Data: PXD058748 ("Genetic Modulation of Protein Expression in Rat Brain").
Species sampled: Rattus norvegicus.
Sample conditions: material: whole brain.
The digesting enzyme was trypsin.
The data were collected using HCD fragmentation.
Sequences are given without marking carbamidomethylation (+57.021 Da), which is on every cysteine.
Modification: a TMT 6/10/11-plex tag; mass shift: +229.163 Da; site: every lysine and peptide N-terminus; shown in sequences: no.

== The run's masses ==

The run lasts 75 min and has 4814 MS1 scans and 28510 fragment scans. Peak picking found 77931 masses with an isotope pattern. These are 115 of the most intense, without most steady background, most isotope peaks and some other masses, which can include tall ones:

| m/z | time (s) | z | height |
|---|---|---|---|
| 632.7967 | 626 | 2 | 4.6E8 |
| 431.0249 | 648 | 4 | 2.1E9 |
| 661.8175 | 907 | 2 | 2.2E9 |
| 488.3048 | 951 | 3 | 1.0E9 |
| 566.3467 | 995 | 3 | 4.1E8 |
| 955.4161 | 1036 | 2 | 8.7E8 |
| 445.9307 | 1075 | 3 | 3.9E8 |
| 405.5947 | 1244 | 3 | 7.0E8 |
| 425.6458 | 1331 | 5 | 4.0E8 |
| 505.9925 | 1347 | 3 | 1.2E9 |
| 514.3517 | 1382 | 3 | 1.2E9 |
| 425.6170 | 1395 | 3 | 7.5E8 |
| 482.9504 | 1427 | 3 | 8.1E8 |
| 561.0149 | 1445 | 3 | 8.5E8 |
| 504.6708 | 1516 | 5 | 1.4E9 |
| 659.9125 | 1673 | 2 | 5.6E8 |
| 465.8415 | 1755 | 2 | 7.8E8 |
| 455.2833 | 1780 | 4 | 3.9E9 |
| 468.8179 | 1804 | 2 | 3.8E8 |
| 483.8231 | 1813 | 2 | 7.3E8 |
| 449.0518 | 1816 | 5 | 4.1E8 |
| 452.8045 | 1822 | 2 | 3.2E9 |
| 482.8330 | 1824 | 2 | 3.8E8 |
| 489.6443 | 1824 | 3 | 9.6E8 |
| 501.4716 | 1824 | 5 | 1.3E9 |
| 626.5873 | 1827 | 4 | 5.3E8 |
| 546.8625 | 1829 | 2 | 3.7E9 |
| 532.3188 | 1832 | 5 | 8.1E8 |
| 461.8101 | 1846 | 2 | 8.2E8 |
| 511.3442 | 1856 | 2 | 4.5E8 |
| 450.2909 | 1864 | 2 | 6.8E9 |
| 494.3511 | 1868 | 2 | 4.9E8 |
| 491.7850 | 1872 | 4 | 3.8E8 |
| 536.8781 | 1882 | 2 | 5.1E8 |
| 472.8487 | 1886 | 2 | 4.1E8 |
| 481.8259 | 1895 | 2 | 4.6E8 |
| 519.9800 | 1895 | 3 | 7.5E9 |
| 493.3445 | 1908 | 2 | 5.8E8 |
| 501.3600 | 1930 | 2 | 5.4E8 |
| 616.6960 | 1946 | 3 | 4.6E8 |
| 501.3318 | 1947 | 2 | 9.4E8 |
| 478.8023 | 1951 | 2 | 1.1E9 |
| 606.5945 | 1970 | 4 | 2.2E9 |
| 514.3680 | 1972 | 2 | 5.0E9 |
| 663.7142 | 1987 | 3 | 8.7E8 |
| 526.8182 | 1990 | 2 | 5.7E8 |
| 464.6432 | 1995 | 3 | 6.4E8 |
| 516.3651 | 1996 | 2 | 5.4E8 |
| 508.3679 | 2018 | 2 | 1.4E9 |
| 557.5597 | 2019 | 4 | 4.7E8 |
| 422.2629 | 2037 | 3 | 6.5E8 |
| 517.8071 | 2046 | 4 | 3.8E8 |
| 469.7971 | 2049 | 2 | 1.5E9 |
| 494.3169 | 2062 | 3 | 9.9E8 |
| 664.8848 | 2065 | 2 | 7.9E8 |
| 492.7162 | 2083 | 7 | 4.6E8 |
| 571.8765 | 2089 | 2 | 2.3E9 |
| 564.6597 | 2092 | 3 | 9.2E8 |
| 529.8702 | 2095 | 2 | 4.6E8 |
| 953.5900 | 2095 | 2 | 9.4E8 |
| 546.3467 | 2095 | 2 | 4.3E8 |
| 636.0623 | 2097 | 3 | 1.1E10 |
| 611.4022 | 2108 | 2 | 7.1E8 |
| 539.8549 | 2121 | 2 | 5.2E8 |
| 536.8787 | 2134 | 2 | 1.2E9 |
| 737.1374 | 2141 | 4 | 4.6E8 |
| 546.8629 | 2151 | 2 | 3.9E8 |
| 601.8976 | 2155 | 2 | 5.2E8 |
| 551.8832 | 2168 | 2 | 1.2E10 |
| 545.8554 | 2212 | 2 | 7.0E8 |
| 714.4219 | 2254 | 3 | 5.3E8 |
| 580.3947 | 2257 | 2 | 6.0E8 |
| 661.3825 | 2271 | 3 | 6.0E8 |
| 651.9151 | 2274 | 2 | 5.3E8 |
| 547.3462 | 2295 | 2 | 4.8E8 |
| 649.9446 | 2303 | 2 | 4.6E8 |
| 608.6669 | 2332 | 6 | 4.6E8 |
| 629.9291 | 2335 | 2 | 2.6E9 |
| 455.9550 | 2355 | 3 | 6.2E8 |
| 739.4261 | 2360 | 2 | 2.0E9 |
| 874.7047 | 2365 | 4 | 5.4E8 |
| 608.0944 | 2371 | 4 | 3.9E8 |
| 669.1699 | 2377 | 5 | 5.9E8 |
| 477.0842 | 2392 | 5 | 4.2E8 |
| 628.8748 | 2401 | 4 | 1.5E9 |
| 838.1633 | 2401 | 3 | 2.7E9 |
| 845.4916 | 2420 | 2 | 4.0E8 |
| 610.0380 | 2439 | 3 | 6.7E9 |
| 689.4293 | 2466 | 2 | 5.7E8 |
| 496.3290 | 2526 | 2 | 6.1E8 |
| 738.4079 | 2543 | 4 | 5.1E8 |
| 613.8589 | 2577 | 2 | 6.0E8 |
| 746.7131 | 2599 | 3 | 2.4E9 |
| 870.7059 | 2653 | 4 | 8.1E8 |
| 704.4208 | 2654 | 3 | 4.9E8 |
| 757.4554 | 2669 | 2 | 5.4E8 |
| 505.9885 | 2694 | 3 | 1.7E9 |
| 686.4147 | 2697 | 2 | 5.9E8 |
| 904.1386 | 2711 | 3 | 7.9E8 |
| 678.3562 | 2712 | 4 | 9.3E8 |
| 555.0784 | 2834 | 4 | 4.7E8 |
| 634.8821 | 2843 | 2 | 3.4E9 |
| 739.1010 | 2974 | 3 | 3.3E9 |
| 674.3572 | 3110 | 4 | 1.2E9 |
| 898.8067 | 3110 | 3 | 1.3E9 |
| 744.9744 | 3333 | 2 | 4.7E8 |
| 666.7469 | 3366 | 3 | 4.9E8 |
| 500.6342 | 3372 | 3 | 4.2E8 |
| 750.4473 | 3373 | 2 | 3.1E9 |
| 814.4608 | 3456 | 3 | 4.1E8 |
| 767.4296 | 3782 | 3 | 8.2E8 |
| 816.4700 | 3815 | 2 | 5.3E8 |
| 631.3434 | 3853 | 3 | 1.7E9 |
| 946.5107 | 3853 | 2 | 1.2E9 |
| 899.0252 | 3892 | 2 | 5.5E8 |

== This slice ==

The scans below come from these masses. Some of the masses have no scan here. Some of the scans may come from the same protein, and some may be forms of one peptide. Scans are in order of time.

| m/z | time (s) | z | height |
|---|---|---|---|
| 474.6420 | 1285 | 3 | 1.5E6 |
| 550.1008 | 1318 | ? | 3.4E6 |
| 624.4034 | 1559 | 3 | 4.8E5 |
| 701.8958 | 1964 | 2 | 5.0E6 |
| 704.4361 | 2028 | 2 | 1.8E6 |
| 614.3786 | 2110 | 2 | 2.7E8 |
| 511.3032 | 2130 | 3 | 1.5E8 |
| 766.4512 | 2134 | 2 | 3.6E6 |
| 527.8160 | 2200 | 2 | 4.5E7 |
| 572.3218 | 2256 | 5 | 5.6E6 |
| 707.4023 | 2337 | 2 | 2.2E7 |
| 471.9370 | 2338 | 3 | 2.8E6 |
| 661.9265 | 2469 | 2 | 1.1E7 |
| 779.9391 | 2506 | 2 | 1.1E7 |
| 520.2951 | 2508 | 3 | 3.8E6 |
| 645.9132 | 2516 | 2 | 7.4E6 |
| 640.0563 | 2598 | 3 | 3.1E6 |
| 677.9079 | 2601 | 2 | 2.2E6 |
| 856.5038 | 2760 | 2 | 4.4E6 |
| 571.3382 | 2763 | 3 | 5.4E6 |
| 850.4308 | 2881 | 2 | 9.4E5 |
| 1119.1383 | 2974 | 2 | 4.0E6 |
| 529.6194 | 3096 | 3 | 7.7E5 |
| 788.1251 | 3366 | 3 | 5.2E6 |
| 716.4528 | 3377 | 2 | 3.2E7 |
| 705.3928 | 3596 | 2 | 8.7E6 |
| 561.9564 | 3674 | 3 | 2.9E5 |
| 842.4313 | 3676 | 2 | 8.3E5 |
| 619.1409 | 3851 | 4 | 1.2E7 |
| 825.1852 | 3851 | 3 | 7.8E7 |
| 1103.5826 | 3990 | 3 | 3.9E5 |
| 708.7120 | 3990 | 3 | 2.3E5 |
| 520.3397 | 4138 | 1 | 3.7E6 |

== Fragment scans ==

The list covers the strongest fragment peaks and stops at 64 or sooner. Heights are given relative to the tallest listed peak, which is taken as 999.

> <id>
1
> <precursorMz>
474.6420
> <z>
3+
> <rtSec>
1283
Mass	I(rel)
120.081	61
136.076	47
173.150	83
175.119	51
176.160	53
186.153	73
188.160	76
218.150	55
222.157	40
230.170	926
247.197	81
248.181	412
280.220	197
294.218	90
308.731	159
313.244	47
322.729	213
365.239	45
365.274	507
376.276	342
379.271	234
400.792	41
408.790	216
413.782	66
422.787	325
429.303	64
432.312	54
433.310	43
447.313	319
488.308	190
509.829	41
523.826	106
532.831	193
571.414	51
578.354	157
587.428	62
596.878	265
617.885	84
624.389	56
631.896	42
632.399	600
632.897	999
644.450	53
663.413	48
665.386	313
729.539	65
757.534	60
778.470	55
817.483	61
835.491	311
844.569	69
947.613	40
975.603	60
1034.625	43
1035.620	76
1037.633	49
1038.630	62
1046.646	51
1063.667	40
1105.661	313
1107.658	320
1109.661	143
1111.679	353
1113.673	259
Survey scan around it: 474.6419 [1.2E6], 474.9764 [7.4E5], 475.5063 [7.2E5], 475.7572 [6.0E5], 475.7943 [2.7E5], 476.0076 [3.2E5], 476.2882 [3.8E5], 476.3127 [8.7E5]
Interpretation: KGMSLAK
P(correct): 0.70
Also possible: none of these - 0.30
Protein: Guanine nucleotide exchange factor for Rab-3A (Rab3il1, Q99NH3), if the peptide is right
Peak annotations: tag ion at 230.17, b1(2+) at 294.22, b2(2+) at 322.73, y1 at 376.28, y2-H2O at 429.30, y2 at 447.31, b5(2+) at 488.31, b6(2+) at 523.83, b1 at 587.43, b2 at 644.45, y5 at 778.47, y6-H2O at 817.48, y6 at 835.49, a5 at 947.61, b5 at 975.60, b6 at 1046.65

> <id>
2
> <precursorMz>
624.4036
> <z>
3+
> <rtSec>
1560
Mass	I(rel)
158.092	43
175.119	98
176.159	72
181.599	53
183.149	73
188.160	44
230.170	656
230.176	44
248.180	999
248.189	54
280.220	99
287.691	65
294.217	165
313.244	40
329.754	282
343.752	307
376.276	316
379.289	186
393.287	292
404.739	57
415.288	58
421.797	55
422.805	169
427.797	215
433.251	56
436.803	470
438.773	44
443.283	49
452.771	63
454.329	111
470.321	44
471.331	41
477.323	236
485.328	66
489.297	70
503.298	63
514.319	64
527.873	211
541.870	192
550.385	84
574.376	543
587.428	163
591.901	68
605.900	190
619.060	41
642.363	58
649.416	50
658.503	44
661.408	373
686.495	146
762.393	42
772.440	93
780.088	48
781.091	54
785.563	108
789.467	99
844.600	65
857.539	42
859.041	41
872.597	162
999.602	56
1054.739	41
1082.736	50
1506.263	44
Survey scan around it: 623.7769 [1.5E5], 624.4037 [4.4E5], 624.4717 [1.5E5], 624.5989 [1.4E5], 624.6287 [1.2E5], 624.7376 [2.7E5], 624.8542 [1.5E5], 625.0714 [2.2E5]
Interpretation: KVVSPLQSPTK
P(correct): 0.99
Protein: Pleckstrin homology domain containing A7 (Plekha7, A0A8I6A1V7)
Peak annotations: tag ion at 230.17, y3(2+) at 287.69, b1(2+) at 294.22, b2(2+) at 343.75, y1 at 376.28, b3(2+) at 393.29, b4-H2O(2+) at 427.80, b4(2+) at 436.80, y2 at 477.32, b5(2+) at 485.33, b6(2+) at 541.87, y3 at 574.38, b1 at 587.43, b7(2+) at 605.90, b8(2+) at 649.42, a2 at 658.50, y4 at 661.41, b2 at 686.50, y5-NH3 at 772.44, b3 at 785.56, y5 at 789.47, a4 at 844.60, b4 at 872.60, y7 at 999.60, a6 at 1054.74, b6 at 1082.74

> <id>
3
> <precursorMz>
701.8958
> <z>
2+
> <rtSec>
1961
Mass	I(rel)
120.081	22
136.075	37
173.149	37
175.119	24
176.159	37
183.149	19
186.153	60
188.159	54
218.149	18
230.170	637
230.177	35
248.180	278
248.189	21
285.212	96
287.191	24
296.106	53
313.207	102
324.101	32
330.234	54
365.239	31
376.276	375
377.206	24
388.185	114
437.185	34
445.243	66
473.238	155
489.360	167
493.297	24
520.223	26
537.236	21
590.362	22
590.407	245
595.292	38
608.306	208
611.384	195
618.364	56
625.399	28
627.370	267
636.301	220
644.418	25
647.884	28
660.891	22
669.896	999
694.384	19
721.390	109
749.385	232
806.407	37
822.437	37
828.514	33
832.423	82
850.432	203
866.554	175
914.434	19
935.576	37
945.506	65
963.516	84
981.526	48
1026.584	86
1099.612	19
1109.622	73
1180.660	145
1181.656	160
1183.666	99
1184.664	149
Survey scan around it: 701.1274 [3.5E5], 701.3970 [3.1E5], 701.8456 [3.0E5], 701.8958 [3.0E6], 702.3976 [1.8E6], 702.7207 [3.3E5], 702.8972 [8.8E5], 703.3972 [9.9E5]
Interpretation: M[Oxidation]CYLTIK
P(correct): 0.98
Protein: Coatomer subunit gamma-1 (Copg1, Q4AEF8) (or a close relative)
Peak annotations: imm. Y at 136.08, tag ion at 230.17, y1 at 376.28, b1 at 377.21, b2-CH4SO at 473.24, y2 at 489.36, b2 at 537.24, y3 at 590.41, b3-CH4SO at 636.30, prec-CH4SO(2+) at 669.90, b4-CH4SO at 749.39, b5-CH4SO at 850.43, y5 at 866.55, b5 at 914.43, b6-CH4SO at 963.52, y6 at 1026.58

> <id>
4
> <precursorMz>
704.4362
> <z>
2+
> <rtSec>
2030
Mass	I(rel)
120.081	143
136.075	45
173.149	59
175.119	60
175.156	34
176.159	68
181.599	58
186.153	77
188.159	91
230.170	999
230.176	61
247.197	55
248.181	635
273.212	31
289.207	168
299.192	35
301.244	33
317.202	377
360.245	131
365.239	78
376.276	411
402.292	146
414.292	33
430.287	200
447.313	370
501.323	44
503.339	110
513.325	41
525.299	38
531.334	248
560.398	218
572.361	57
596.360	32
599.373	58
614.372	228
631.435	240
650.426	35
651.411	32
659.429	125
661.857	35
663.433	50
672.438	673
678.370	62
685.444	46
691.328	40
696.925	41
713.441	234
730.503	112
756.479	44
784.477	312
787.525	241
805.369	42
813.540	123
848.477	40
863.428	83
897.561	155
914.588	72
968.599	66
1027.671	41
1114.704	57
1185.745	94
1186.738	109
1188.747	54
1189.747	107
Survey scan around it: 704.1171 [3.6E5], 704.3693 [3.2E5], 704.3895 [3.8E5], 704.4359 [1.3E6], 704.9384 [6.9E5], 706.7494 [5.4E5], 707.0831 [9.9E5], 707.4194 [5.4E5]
Interpretation: SLTM[Oxidation]VALAK
P(correct): 0.99
Protein: Serine beta-lactamase-like protein LACTB, mitochondrial (Lactb, D3ZFJ6)
Peak annotations: tag ion at 230.17, a1 at 289.21, b1 at 317.20, y1 at 376.28, a2 at 402.29, b2 at 430.29, y2 at 447.31, a3 at 503.34, b3-H2O at 513.33, b3 at 531.33, y3 at 560.40, b4-CH4SO at 614.37, y4 at 631.44, prec-CH4SO(2+) at 672.44, b4 at 678.37, b5-CH4SO at 713.44, y5 at 730.50, b6-CH4SO at 784.48, y6-CH4SO at 813.54, b6 at 848.48, b7-CH4SO at 897.56, y7-CH4SO at 914.59, b8-CH4SO at 968.60, y8-CH4SO at 1027.67

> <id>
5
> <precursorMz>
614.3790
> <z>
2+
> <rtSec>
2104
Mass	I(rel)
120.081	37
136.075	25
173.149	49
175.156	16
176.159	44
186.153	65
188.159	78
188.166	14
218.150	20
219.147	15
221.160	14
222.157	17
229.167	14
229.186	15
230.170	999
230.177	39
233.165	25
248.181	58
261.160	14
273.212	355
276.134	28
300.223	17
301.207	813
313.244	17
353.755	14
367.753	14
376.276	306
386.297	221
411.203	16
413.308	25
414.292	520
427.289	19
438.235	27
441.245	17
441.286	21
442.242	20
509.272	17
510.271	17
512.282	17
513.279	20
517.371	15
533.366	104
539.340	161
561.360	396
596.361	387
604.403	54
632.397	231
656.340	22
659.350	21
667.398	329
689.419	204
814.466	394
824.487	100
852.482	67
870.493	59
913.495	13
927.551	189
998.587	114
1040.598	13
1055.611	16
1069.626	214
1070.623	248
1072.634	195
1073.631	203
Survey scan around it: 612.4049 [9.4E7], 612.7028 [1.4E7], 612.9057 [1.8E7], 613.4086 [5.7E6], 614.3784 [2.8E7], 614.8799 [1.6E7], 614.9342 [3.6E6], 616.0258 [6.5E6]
Interpretation: AIFAGYK
P(correct): 0.99
Protein: Large ribosomal subunit protein eL33 (Rpl35a, P04646)
Peak annotations: imm. F at 120.08, imm. Y at 136.08, tag ion at 230.17, internal IF-CO at 233.17, internal IF at 261.16, a1 at 273.21, internal FAG at 276.13, b1 at 301.21, y1 at 376.28, a2 at 386.30, b2 at 414.29, a3 at 533.37, y2 at 539.34, b3 at 561.36, y3 at 596.36, a4 at 604.40, b4 at 632.40, y4 at 667.40, b5 at 689.42, y5 at 814.47, a6 at 824.49, b6 at 852.48, y6 at 927.55

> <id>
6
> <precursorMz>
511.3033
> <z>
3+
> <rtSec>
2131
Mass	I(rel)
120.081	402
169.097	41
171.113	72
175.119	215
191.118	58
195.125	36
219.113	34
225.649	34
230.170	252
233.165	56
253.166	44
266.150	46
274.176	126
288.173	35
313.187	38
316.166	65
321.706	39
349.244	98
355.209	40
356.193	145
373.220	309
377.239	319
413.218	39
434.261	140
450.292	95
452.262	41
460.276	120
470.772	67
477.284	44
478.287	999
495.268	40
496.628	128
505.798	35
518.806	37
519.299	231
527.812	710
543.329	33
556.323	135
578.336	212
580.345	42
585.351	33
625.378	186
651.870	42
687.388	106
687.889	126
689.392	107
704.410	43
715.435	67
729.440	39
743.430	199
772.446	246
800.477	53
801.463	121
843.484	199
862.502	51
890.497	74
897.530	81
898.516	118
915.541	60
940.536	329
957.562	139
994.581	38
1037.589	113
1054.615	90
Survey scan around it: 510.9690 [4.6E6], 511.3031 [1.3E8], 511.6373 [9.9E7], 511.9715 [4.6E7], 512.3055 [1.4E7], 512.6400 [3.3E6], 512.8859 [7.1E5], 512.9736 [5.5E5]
Interpretation: FTPPAFIRPTR
P(correct): 0.99
Protein: PHD finger protein 24 (Phf24, A0A8I6GMB9)
Peak annotations: imm. F at 120.08, internal PA at 169.10, y1 at 175.12, internal AF-CO at 191.12, internal AF at 219.11, tag ion at 230.17, internal PPA at 266.15, internal PAF at 316.17, y5(2+) at 321.71, a1 at 349.24, y3-H2O at 355.21, y3-NH3 at 356.19, y3 at 373.22, b1 at 377.24, internal PPAF at 413.22, a2 at 450.29, b2-H2O at 460.28, y8-NH3(2+) at 470.77, b2 at 478.29, y9-H2O(2+) at 518.81, y9-NH3(2+) at 519.30, y9(2+) at 527.81, y10(2+) at 578.34, b8(2+) at 580.35, internal PAFIR at 585.35, y5-NH3 at 625.38, a5 at 715.44, b5 at 743.43, y6-NH3 at 772.45, y7-NH3 at 843.48, a6 at 862.50, b6 at 890.50, y8-NH3 at 940.54, y8 at 957.56, y9-NH3 at 1037.59, y9 at 1054.62

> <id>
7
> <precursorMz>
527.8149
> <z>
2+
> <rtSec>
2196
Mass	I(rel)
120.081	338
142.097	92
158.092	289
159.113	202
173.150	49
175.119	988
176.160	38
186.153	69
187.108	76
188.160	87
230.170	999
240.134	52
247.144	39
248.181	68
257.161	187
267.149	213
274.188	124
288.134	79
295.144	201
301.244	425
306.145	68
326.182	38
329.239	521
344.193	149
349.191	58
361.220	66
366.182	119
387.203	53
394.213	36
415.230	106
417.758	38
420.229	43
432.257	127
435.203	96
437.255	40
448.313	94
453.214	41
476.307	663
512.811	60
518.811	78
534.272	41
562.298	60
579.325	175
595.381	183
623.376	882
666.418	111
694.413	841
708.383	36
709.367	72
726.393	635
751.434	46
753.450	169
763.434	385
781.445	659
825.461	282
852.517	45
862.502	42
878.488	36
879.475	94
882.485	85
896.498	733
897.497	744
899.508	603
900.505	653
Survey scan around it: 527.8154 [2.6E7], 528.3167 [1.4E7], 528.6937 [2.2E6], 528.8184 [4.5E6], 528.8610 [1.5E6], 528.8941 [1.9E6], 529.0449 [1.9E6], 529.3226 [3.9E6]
Interpretation: VFFASVR
P(correct): 0.99
Protein: non-specific serine/threonine protein kinase (Tnik, A0A0G2K490)
Peak annotations: imm. F at 120.08, y1-NH3 at 158.09, internal SV-CO at 159.11, y1 at 175.12, internal SV at 187.11, tag ion at 230.17, y2-NH3 at 257.16, internal FF-CO at 267.15, y2 at 274.19, internal FAS-H2O at 288.13, internal FF at 295.14, a1 at 301.24, internal FAS at 306.15, b1 at 329.24, y3-NH3 at 344.19, y3 at 361.22, internal FFA at 366.18, y4-NH3 at 415.23, y4 at 432.26, a2 at 448.31, internal FFAS at 453.21, b2 at 476.31, prec-H2O(2+) at 518.81, y5-NH3 at 562.30, y5 at 579.33, a3 at 595.38, b3 at 623.38, a4 at 666.42, b4 at 694.41, y6-H2O at 708.38, y6-NH3 at 709.37, y6 at 726.39, a5 at 753.45, b5-H2O at 763.43, b5 at 781.45, b6-H2O at 862.50

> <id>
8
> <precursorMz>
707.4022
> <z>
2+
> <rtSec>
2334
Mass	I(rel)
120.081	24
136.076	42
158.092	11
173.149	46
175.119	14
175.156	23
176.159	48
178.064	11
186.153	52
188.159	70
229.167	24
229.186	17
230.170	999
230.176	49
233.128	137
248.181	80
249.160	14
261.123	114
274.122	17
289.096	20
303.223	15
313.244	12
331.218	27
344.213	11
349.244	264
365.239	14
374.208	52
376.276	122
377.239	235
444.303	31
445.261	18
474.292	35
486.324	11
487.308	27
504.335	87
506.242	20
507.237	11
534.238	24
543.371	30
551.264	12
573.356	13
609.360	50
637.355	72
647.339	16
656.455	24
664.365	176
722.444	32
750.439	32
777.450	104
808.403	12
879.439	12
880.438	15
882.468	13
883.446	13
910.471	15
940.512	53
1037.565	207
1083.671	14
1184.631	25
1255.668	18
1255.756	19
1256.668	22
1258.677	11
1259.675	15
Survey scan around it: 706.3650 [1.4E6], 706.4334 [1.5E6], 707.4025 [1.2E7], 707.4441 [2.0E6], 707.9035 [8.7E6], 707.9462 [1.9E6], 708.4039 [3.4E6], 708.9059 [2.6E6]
Interpretation: FPYLCQK
P(correct): 0.99
Protein: Sodium-dependent neutral amino acid transporter SLC6A17 (Slc6a17, P31662) (or a close relative)
Peak annotations: imm. F at 120.08, imm. Y at 136.08, tag ion at 230.17, internal PY-CO at 233.13, internal PY at 261.12, internal LC at 274.12, internal CQ at 289.10, a1 at 349.24, internal PYL at 374.21, y1 at 376.28, b1 at 377.24, b2 at 474.29, y2-H2O at 486.32, y2-NH3 at 487.31, y2 at 504.34, internal PYLC at 534.24, a3 at 609.36, b3 at 637.36, y3-NH3 at 647.34, y3 at 664.37, a4 at 722.44, b4 at 750.44, y4 at 777.45, b5 at 910.47, y5 at 940.51, y6 at 1037.57

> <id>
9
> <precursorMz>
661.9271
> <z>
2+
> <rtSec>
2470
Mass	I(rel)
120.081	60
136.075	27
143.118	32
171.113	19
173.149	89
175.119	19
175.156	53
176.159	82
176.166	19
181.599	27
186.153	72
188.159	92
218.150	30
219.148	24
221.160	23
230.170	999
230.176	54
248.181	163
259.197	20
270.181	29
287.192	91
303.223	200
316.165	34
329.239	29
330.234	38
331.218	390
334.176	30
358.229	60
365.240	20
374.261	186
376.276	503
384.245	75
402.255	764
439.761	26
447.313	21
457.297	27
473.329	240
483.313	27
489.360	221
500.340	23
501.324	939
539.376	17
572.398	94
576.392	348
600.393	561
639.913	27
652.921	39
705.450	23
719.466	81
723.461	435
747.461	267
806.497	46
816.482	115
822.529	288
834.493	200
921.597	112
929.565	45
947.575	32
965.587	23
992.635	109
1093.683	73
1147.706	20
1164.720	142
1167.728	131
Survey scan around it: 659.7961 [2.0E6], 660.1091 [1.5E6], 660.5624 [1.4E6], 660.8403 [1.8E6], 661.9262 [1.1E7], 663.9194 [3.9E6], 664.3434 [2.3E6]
Interpretation: TAVVFSLK
P(correct): 0.99
Protein: Tryptophan 5-hydroxylase 2 (Tph2, Q8CGU9)
Peak annotations: imm. F at 120.08, internal AV-CO at 143.12, internal AV at 171.11, tag ion at 230.17, internal AVV at 270.18, a1 at 303.22, internal VFS-H2O at 316.17, b1 at 331.22, internal VFS at 334.18, a2 at 374.26, y1 at 376.28, b2-H2O at 384.25, b2 at 402.26, a3 at 473.33, b3-H2O at 483.31, y2 at 489.36, b3 at 501.32, a4 at 572.40, y3 at 576.39, b4 at 600.39, prec-H2O(2+) at 652.92, y4-H2O at 705.45, a5 at 719.47, y4 at 723.46, b5 at 747.46, a6 at 806.50, b6-H2O at 816.48, y5 at 822.53, b6 at 834.49, y6 at 921.60, b7-H2O at 929.57, b7 at 947.58, y7 at 992.64

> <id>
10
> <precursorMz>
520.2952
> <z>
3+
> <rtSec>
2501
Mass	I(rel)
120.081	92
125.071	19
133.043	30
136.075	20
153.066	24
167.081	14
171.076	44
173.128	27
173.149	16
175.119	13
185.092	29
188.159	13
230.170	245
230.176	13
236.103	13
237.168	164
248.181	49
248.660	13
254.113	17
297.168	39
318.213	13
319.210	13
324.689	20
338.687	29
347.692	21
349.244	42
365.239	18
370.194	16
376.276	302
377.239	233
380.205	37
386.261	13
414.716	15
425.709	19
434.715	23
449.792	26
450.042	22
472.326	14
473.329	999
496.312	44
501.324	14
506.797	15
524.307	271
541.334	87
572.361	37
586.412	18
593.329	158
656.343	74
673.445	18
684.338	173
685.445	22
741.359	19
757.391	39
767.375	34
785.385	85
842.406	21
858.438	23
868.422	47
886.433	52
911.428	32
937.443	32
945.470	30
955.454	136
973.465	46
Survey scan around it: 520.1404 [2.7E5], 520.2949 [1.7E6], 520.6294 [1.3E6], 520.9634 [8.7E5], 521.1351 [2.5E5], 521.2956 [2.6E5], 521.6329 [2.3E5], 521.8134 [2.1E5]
Interpretation: FFCTTSIPK
P(correct): 0.99
Protein: C2 calcium-dependent domain containing 5 (C2cd5, A0ABK0LND7)
Peak annotations: imm. F at 120.08, imm. C(cam) at 133.04, tag ion at 230.17, y2(2+) at 237.17, a1 at 349.24, y1 at 376.28, b1 at 377.24, y2 at 473.33, a2 at 496.31, b2 at 524.31, y3 at 586.41, a3 at 656.34, y4 at 673.45, b3 at 684.34, a4 at 757.39, b4-H2O at 767.38, b4 at 785.39, a5 at 858.44, b5-H2O at 868.42, b5 at 886.43, a6 at 945.47, b6-H2O at 955.45, b6 at 973.47

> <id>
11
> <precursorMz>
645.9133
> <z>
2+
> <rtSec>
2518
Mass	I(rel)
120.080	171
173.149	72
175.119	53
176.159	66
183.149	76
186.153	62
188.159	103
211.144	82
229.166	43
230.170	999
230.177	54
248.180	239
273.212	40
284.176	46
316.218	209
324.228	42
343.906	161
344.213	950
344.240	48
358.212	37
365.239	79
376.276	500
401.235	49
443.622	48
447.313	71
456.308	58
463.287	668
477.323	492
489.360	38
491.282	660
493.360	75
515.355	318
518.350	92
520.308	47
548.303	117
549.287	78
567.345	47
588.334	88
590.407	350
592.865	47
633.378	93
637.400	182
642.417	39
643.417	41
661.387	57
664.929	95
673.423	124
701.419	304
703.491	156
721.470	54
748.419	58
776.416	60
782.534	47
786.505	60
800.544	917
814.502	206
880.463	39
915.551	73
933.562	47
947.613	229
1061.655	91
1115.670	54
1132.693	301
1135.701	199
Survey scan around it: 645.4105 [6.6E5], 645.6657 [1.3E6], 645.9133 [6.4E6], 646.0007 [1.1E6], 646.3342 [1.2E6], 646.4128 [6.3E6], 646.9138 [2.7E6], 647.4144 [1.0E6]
Interpretation: NFPLLTK
P(correct): 0.99
Protein: Tryptophan 5-hydroxylase 2 (Tph2, Q8CGU9)
Peak annotations: imm. F at 120.08, internal PL-CO at 183.15, internal PL at 211.14, tag ion at 230.17, a1 at 316.22, internal PLL at 324.23, b1 at 344.21, internal FPL at 358.21, y1 at 376.28, a2 at 463.29, y2 at 477.32, b2 at 491.28, b3 at 588.33, y3 at 590.41, prec-NH3(2+) at 637.40, a4 at 673.42, b4 at 701.42, y4 at 703.49, y5-H2O at 782.53, a5 at 786.51, y5 at 800.54, b5 at 814.50, b6 at 915.55, y6 at 947.61

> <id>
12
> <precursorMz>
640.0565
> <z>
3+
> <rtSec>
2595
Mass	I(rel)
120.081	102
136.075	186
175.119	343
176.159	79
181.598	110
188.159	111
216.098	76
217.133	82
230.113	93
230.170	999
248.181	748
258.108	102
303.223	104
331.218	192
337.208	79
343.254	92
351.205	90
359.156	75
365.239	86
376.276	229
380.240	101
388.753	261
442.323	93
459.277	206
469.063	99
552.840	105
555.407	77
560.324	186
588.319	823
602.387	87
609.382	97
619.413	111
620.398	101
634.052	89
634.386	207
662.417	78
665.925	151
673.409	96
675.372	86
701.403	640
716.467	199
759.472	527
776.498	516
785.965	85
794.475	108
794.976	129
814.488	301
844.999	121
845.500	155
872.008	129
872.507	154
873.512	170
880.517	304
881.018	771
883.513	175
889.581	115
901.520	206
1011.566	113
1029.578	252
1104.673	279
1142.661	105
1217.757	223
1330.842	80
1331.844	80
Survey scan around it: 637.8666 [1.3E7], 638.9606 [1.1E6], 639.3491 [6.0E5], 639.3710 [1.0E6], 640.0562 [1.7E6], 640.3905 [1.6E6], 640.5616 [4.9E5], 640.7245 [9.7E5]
Interpretation: TQEILSQLPFKR
P(correct): 0.99
Protein: Glutaredoxin-1 (Glrx, Q9ESH6)
Peak annotations: imm. F at 120.08, y1 at 175.12, internal SQ at 216.10, internal QE-CO at 230.11, tag ion at 230.17, internal QE at 258.11, a1 at 303.22, b1 at 331.22, y4-NH3(2+) at 380.24, y4(2+) at 388.75, b2 at 459.28, y7(2+) at 552.84, a3 at 560.32, b3 at 588.32, internal PFK at 602.39, y8(2+) at 609.38, prec-H2O(3+) at 634.05, prec-NH3(3+) at 634.39, y3-NH3 at 662.42, y9(2+) at 665.93, a4 at 673.41, b4 at 701.40, y4-NH3 at 759.47, y4 at 776.50, y11-NH3(2+) at 785.97, y11(2+) at 794.48, y11(2+)+i at 794.98, b5 at 814.49, b6-H2O at 883.51, y5 at 889.58, b6 at 901.52, b7-H2O at 1011.57, b7 at 1029.58, y7 at 1104.67, b8 at 1142.66, y8 at 1217.76, y9 at 1330.84, y9+i at 1331.84

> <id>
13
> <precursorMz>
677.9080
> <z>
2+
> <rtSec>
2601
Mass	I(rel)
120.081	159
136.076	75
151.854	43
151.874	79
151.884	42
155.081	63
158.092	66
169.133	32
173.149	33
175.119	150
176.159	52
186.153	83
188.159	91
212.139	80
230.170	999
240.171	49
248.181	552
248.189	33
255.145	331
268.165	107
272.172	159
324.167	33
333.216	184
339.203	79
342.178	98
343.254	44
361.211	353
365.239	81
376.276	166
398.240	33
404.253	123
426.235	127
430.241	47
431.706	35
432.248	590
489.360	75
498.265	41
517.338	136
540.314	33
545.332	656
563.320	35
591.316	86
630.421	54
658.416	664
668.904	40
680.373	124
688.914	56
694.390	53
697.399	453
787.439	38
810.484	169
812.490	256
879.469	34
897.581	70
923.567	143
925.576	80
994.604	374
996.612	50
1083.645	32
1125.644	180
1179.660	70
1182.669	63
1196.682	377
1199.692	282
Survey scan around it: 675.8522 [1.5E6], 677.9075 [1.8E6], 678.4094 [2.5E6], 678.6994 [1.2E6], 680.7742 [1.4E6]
Interpretation: MAILPGLASPR
P(correct): 0.99
Protein: N-acetylaspartylglutamate synthase (Rimkla, D4A7C3)
Peak annotations: internal PG at 155.08, y1-NH3 at 158.09, y1 at 175.12, tag ion at 230.17, y2-NH3 at 255.15, internal LPG at 268.17, y2 at 272.17, a1 at 333.22, internal PGLA at 339.20, y3-NH3 at 342.18, b1 at 361.21, a2 at 404.25, internal PGLAS at 426.24, y4 at 430.24, b2 at 432.25, a3 at 517.34, b3 at 545.33, a4 at 630.42, b4 at 658.42, prec-H2O(2+) at 668.90, y7-NH3 at 680.37, y7 at 697.40, y8 at 810.48, b6 at 812.49, a7 at 897.58, y9 at 923.57, b7 at 925.58, y10 at 994.60, b8 at 996.61, b9 at 1083.65

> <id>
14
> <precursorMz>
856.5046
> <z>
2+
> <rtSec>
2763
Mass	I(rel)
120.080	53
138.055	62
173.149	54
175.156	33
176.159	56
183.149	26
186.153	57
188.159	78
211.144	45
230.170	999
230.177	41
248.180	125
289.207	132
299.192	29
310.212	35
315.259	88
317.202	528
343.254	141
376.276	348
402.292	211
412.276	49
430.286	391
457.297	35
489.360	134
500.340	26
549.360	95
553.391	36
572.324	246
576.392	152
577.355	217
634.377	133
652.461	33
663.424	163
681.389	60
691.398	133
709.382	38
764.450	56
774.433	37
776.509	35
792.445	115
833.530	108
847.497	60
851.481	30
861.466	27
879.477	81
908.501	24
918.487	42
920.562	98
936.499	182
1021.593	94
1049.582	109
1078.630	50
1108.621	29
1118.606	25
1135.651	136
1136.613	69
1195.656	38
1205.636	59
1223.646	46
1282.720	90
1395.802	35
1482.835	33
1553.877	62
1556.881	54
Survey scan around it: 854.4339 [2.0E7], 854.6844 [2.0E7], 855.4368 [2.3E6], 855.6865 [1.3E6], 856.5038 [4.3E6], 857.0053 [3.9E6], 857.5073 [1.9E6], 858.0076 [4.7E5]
Interpretation: SLFGGTSGLSSLK
P(correct): 0.99
Protein: HECT domain E3 ubiquitin protein ligase 4 (Hectd4, A0A8I5ZZM0)
Peak annotations: imm. F at 120.08, tag ion at 230.17, a1 at 289.21, b1 at 317.20, y1 at 376.28, a2 at 402.29, b2-H2O at 412.28, b2 at 430.29, y2 at 489.36, a3 at 549.36, y3 at 576.39, b3 at 577.36, b4 at 634.38, y4 at 663.42, b5 at 691.40, a6 at 764.45, b6-H2O at 774.43, y5 at 776.51, b6 at 792.45, y6 at 833.53, prec-H2O(2+) at 847.50, a7 at 851.48, b7-H2O at 861.47, b7 at 879.48, a8 at 908.50, b8-H2O at 918.49, y7 at 920.56, b8 at 936.50, a9 at 1021.59, b9 at 1049.58, y9 at 1078.63, a10 at 1108.62, b10-H2O at 1118.61, y10 at 1135.65, b10 at 1136.61, a11 at 1195.66, b11-H2O at 1205.64, b11 at 1223.65, y11 at 1282.72, y12 at 1395.80

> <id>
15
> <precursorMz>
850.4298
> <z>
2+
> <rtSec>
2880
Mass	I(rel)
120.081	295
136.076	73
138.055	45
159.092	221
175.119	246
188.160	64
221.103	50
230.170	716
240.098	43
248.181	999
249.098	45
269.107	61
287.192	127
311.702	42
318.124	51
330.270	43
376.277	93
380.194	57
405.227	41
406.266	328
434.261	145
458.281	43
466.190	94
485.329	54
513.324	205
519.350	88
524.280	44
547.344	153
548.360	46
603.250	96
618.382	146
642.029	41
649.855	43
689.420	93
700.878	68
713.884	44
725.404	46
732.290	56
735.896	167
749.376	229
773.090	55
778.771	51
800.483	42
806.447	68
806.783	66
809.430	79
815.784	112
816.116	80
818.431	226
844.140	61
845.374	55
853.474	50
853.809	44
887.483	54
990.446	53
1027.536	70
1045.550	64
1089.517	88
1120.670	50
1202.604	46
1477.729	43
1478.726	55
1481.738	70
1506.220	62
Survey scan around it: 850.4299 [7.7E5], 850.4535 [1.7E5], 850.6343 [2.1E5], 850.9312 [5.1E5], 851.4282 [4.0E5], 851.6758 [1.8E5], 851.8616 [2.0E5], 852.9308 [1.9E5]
Interpretation: GFLAAM[Oxidation]DSAWMVR
P(correct): 0.99
Protein: F-actin monooxygenase (Mical3, A0A8I6A4K7)
Peak annotations: imm. F at 120.08, imm. W at 159.09, y1 at 175.12, tag ion at 230.17, b1 at 287.19, y3 at 405.23, a2 at 406.27, b2 at 434.26, a3 at 519.35, b3 at 547.34, b4 at 618.38, b5 at 689.42, y6 at 749.38, prec-CH4SO(2+) at 818.43, b7-CH4SO at 887.48, b9-CH4SO at 1045.55, y10-CH4SO at 1089.52, y11-CH4SO at 1202.60

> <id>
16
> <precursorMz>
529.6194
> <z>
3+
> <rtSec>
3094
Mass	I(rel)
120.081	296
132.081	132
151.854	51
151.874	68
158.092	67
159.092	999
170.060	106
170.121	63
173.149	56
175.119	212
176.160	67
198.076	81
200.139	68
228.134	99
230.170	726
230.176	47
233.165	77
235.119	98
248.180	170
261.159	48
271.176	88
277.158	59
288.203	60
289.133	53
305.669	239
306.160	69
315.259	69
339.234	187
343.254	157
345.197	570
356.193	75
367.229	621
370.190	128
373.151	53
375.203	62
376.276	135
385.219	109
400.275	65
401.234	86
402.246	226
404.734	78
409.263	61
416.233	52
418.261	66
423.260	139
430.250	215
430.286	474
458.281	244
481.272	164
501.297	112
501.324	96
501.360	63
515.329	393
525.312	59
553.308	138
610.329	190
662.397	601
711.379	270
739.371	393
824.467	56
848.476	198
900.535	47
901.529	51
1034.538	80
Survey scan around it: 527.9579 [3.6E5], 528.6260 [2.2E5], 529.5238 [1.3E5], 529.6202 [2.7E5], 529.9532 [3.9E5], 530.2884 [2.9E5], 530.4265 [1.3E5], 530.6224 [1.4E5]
Interpretation: HWGEWFLNLR
P(correct): 0.99
Protein: GPI alpha-1,4-mannosyltransferase I, catalytic subunit (Pigm, Q9EQY6)
Peak annotations: imm. F at 120.08, y1-NH3 at 158.09, imm. W at 159.09, y1 at 175.12, internal LN-CO at 200.14, internal LN at 228.13, tag ion at 230.17, internal FL-CO at 233.17, internal FL at 261.16, y2-NH3 at 271.18, b2(2+) at 277.16, y2 at 288.20, b3(2+) at 305.67, a1 at 339.23, b1 at 367.23, b4(2+) at 370.19, internal WGE at 373.15, internal FLN at 375.20, y3-NH3 at 385.22, y3 at 402.25, y6-NH3(2+) at 416.23, y4 at 515.33, a2 at 525.31, b2 at 553.31, b3 at 610.33, y5 at 662.40, a4 at 711.38, b4 at 739.37, y6 at 848.48, y8 at 1034.54

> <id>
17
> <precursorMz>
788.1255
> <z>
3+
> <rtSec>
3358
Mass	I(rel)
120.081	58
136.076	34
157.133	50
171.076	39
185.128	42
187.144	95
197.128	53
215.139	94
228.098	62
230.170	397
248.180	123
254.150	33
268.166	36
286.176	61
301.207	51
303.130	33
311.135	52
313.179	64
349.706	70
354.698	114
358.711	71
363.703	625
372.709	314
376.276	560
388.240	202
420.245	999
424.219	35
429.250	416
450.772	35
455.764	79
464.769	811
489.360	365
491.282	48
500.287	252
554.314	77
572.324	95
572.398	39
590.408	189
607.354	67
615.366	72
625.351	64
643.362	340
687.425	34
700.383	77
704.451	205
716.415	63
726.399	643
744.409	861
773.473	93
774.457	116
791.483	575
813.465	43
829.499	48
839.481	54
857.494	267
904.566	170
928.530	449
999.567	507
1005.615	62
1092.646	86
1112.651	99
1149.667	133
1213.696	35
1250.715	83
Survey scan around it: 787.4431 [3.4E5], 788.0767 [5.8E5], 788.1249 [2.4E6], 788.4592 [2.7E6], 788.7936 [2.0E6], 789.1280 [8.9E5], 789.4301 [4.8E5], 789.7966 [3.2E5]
Interpretation: ASPSATLAALTGSTISNTLK
P(correct): 0.99
Protein: HECT domain E3 ubiquitin protein ligase 4 (Hectd4, A0A8I5ZZM0)
Peak annotations: internal LA-CO at 157.13, internal LA at 185.13, internal TL-CO at 187.14, internal TL-H2O at 197.13, internal TL at 215.14, tag ion at 230.17, internal ATL-H2O at 268.17, internal ATL at 286.18, b1 at 301.21, internal SNT at 303.13, y1 at 376.28, b2 at 388.24, y2 at 489.36, b4-H2O at 554.31, b4 at 572.32, y3-H2O at 572.40, y3 at 590.41, a5 at 615.37, b5-H2O at 625.35, b5 at 643.36, y4-NH3 at 687.43, y4 at 704.45, a6 at 716.42, b6-H2O at 726.40, b6 at 744.41, y5-H2O at 773.47, y5-NH3 at 774.46, y5 at 791.48, a7 at 829.50, b7-H2O at 839.48, b7 at 857.49, y6 at 904.57, b8 at 928.53, b9 at 999.57, y7 at 1005.62, y8 at 1092.65, b10 at 1112.65, y9 at 1149.67, b11 at 1213.70, y10 at 1250.72

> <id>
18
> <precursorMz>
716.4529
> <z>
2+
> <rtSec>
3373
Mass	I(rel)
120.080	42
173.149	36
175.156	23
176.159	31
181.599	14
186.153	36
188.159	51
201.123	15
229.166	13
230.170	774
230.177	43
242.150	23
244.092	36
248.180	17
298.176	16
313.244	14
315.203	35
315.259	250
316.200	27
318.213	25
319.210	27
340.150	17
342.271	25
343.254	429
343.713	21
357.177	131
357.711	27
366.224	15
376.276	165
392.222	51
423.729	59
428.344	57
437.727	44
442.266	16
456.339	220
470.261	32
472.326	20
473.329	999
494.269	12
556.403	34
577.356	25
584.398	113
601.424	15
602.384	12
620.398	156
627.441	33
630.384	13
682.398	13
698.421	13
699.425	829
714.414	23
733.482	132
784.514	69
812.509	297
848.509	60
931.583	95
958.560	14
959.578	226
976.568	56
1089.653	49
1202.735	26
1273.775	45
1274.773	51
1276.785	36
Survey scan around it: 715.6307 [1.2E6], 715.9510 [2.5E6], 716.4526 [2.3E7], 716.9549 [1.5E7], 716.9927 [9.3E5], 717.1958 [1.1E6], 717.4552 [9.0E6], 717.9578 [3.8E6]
Interpretation: LLQDLFPK
P(correct): 0.99
Protein: cGMP-dependent 3',5'-cyclic phosphodiesterase (Pde2a, Q01062)
Peak annotations: imm. F at 120.08, tag ion at 230.17, internal LQ at 242.15, internal QD at 244.09, a1 at 315.26, b1 at 343.25, internal LQD at 357.18, y1 at 376.28, a2 at 428.34, b2 at 456.34, internal LQDL at 470.26, y2 at 473.33, a3 at 556.40, b3 at 584.40, y3-H2O at 602.38, y3 at 620.40, b4-NH3 at 682.40, b4 at 699.43, y4 at 733.48, a5 at 784.51, b5 at 812.51, y5 at 848.51, a6 at 931.58, y6-H2O at 958.56, b6 at 959.58, y6 at 976.57, y7 at 1089.65

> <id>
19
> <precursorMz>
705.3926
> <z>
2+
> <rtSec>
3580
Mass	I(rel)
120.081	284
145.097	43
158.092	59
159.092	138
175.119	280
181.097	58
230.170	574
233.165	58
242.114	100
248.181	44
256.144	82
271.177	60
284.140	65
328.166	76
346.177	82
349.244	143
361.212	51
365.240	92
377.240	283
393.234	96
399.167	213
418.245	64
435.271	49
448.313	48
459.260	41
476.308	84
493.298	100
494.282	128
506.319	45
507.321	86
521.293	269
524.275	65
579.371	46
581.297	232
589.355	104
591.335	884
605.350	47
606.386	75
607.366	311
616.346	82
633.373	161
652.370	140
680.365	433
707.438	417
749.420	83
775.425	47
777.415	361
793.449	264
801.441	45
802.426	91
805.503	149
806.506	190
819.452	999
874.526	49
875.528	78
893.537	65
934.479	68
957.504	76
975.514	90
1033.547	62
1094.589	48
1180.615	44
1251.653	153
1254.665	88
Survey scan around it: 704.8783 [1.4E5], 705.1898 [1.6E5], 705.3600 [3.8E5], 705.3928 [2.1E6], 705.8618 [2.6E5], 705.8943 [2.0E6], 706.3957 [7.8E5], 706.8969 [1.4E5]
Interpretation: FVDWPTFLR
P(correct): 0.99
Protein: PHD finger protein 24 (Phf24, A0A8I6GMB9)
Peak annotations: imm. F at 120.08, y1-NH3 at 158.09, imm. W at 159.09, y1 at 175.12, tag ion at 230.17, internal WP-CO at 256.14, y2-NH3 at 271.18, internal WP at 284.14, internal PTF-H2O at 328.17, internal PTF at 346.18, a1 at 349.24, b1 at 377.24, internal DWP at 399.17, y3-NH3 at 418.25, y3 at 435.27, a2 at 448.31, internal PTFL at 459.26, b2 at 476.31, b3 at 591.34, y5-NH3 at 616.35, y5 at 633.37, a4 at 749.42, b4 at 777.42, y6-H2O at 801.44, y6-NH3 at 802.43, y6 at 819.45, y7 at 934.48, b6-H2O at 957.50, b6 at 975.51, y8 at 1033.55

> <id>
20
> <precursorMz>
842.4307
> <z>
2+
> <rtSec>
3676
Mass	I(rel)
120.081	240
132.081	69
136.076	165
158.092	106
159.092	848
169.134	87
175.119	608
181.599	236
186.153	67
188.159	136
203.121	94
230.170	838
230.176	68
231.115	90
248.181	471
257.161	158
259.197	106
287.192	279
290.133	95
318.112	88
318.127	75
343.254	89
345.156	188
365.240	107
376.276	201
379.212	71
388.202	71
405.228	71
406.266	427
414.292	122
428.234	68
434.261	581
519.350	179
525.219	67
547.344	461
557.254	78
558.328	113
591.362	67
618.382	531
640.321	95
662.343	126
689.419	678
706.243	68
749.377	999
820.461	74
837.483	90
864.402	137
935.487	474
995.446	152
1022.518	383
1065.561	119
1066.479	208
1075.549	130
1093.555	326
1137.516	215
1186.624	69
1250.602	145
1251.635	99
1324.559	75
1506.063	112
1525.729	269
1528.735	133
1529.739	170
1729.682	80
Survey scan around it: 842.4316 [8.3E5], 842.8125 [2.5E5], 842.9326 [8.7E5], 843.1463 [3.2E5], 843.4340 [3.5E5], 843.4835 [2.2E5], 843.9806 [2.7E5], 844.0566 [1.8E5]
Against scan 15, the neutral mass is about 16.00 Da lighter. The peaks in common include scan 15's b1, b2, b3, b4, b5, y1, y3 and y6.
Interpretation: GFLAAMDSAWMVR
P(correct): 0.99
Protein: F-actin monooxygenase (Mical3, A0A8I6A4K7)
Peak annotations: imm. F at 120.08, y1-NH3 at 158.09, imm. W at 159.09, y1 at 175.12, internal MV-CO at 203.12, tag ion at 230.17, internal MV at 231.12, y2-NH3 at 257.16, a1 at 259.20, b1 at 287.19, internal WM-CO at 290.13, internal AMD at 318.11, internal WM at 318.13, internal SAW at 345.16, y3-NH3 at 388.20, y3 at 405.23, a2 at 406.27, b2 at 434.26, a3 at 519.35, b3 at 547.34, b4 at 618.38, y5 at 662.34, b5 at 689.42, y6 at 749.38, b6 at 820.46, y7 at 864.40, b7 at 935.49, y8 at 995.45, b8 at 1022.52, a9 at 1065.56, y9 at 1066.48, b9-H2O at 1075.55, b9 at 1093.56, y10 at 1137.52, y11 at 1250.60

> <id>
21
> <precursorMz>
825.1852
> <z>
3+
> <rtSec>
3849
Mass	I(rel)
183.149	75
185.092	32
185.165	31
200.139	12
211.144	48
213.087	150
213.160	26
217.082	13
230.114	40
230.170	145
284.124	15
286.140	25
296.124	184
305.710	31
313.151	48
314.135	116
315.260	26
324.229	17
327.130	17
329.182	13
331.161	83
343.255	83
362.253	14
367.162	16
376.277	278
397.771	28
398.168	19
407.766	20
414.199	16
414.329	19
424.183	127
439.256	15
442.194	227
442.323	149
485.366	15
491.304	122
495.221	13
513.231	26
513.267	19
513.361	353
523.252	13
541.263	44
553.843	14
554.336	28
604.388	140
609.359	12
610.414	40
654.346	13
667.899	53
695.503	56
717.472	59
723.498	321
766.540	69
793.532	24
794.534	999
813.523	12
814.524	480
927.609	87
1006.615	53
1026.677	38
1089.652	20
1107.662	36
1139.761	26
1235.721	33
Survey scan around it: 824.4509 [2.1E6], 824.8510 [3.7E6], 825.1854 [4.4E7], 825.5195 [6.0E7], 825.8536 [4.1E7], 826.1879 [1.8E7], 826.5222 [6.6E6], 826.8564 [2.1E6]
Interpretation: LVAPLAPDTQVLVIPLLDK
P(correct): 0.99
Protein: cGMP-dependent 3',5'-cyclic phosphodiesterase (Pde2a, Q01062)
Peak annotations: internal PL-CO at 183.15, internal PD-CO at 185.09, internal VL-CO at 185.17, internal PL at 211.14, internal PD at 213.09, internal VL at 213.16, internal DT at 217.08, internal TQ at 230.11, tag ion at 230.17, internal APD at 284.12, internal PDT-H2O at 296.12, internal PDT at 314.14, a1 at 315.26, internal IPL at 324.23, internal TQV at 329.18, b1 at 343.26, y1 at 376.28, y5(2+) at 407.77, a2 at 414.33, internal PLLD at 439.26, internal PDTQ at 442.19, b2 at 442.32, a3 at 485.37, y2 at 491.30, b3 at 513.36, internal PDTQV at 541.26, y3 at 604.39, b4 at 610.41, internal PDTQVL at 654.35, a5 at 695.50, y4 at 717.47, b5 at 723.50, a6 at 766.54, b6 at 794.53, y5 at 814.52, y6 at 927.61, b8 at 1006.62, y7 at 1026.68, b9-H2O at 1089.65, b9 at 1107.66, y8 at 1139.76, b10 at 1235.72

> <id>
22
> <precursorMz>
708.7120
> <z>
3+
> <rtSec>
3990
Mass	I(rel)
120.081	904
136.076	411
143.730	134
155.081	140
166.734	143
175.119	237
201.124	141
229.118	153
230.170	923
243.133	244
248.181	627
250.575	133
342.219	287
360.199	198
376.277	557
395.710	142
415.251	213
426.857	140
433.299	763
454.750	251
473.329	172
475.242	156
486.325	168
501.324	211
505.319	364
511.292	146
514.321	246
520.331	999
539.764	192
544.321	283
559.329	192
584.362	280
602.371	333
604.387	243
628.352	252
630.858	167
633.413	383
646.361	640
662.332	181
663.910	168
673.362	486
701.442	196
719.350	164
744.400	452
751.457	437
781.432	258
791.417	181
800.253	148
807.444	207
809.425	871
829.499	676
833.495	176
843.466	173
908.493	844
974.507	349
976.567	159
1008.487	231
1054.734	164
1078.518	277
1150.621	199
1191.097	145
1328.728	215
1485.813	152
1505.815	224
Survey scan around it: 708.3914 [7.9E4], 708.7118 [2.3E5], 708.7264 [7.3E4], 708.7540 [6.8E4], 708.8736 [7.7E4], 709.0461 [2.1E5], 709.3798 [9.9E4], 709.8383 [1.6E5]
Interpretation: SELSYVLEMVAELAGQR
P(correct): 0.99
Protein: RBR-type E3 ubiquitin transferase (Rnf31, E9PU29)
Peak annotations: imm. Y at 136.08, y1 at 175.12, tag ion at 230.17, y3 at 360.20, y5 at 544.32, b3 at 559.33, b4-H2O at 628.35, b4 at 646.36, y6 at 673.36, y7 at 744.40, a5 at 781.43, b5-H2O at 791.42, b5 at 809.43, y8 at 843.47, b6 at 908.49, y9 at 974.51, b8 at 1150.62

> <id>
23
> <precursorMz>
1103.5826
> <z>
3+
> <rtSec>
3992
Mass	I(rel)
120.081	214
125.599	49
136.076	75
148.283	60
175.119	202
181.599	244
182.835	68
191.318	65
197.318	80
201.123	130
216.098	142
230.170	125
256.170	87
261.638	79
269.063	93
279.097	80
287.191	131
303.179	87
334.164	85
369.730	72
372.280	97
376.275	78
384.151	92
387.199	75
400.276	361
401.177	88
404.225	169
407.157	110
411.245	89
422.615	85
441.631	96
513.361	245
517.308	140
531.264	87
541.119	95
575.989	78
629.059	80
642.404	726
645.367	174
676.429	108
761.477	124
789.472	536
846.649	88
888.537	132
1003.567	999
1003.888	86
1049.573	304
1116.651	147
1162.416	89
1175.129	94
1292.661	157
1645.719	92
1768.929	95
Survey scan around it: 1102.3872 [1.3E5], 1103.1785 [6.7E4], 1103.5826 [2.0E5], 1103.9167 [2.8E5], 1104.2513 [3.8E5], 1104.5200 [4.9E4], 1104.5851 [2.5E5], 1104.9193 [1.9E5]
Interpretation: GLLEFVDITATNNTNAIQDYLQQLTGAR
P(correct): 0.99
Protein: Glutaredoxin-1 (Glrx, Q9ESH6)
Peak annotations: imm. F at 120.08, imm. Y at 136.08, y1 at 175.12, internal TN at 216.10, tag ion at 230.17, internal DY at 279.10, b1 at 287.19, y3 at 303.18, a2 at 372.28, y4-NH3 at 387.20, b2 at 400.28, internal ATNN at 401.18, y4 at 404.23, internal QDY at 407.16, b3 at 513.36, y5 at 517.31, b4 at 642.40, y6 at 645.37, a5 at 761.48, b5 at 789.47, b6 at 888.54, b7 at 1003.57, y9 at 1049.57, b8 at 1116.65, y11 at 1292.66

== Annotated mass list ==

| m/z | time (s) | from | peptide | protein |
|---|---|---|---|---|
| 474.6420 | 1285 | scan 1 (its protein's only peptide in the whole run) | KGMSLAK (uncertain) | Rab3il1, if the peptide is right (rests on one peptide) |
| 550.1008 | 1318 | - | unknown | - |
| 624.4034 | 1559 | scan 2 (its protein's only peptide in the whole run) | KVVSPLQSPTK | Plekha7 (rests on one peptide) |
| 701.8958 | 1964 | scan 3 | M[Oxidation]CYLTIK | Copg1 (or a close relative) |
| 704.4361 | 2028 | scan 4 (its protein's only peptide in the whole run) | SLTM[Oxidation]VALAK | Lactb (rests on one peptide) |
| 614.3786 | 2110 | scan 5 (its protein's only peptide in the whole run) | AIFAGYK | Rpl35a (rests on one peptide) |
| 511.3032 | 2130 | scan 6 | FTPPAFIRPTR | Phf24 |
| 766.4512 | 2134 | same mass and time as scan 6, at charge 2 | FTPPAFIRPTR | Phf24 |
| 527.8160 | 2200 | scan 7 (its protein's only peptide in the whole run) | VFFASVR | Tnik (rests on one peptide) |
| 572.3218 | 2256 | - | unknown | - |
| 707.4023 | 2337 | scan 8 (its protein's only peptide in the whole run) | FPYLCQK | Slc6a17 (or a close relative) (rests on one peptide) |
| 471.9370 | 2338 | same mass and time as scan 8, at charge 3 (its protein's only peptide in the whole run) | FPYLCQK | Slc6a17 (or a close relative) (rests on one peptide) |
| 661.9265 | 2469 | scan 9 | TAVVFSLK | Tph2 |
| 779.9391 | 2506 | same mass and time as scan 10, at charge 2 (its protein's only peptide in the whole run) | FFCTTSIPK | C2cd5 (rests on one peptide) |
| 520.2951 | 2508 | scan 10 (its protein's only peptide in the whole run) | FFCTTSIPK | C2cd5 (rests on one peptide) |
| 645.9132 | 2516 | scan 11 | NFPLLTK | Tph2 |
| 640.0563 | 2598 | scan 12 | TQEILSQLPFKR | Glrx |
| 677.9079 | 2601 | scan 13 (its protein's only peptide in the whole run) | MAILPGLASPR | Rimkla (rests on one peptide) |
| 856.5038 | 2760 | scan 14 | SLFGGTSGLSSLK | Hectd4 |
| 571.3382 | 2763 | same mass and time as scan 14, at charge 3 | SLFGGTSGLSSLK | Hectd4 |
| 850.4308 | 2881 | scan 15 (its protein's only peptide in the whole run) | GFLAAM[Oxidation]DSAWMVR | Mical3 (rests on one peptide) |
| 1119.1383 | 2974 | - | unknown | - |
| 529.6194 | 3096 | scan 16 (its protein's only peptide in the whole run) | HWGEWFLNLR | Pigm (rests on one peptide) |
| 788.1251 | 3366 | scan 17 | ASPSATLAALTGSTISNTLK | Hectd4 |
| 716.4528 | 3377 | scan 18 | LLQDLFPK | Pde2a |
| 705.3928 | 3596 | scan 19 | FVDWPTFLR | Phf24 |
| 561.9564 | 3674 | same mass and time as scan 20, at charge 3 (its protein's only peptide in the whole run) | GFLAAMDSAWMVR | Mical3 (rests on one peptide) |
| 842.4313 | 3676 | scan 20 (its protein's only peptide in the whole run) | GFLAAMDSAWMVR | Mical3 (rests on one peptide) |
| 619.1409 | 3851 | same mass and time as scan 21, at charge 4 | LVAPLAPDTQVLVIPLLDK | Pde2a |
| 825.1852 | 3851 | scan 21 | LVAPLAPDTQVLVIPLLDK | Pde2a |
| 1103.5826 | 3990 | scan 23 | GLLEFVDITATNNTNAIQDYLQQLTGAR | Glrx |
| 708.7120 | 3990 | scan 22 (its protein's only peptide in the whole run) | SELSYVLEMVAELAGQR | Rnf31 (rests on one peptide) |
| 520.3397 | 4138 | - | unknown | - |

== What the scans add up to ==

- Scans 6 and 19: 2 peptides of PHD finger protein 24 (Phf24, A0A8I6GMB9). These scans cover residues 99-109 and 370-378 of its 400 residues.
- Scans 9 and 11: 2 peptides of Tryptophan 5-hydroxylase 2 (Tph2, Q8CGU9). These scans cover residues 59-66 and 237-243 of its 485 residues.
- Scans 12 and 23: 2 peptides of Glutaredoxin-1 (Glrx, Q9ESH6). These scans cover residues 29-68 of its 107 residues.
- Scans 14 and 17: 2 peptides of HECT domain E3 ubiquitin protein ligase 4 (Hectd4, A0A8I5ZZM0). These scans cover residues 570-589 and 634-646 of its 4506 residues.
- Scans 18 and 21: 2 peptides of cGMP-dependent 3',5'-cyclic phosphodiesterase (Pde2a, Q01062). These scans cover residues 126-144 and 861-868 of its 928 residues.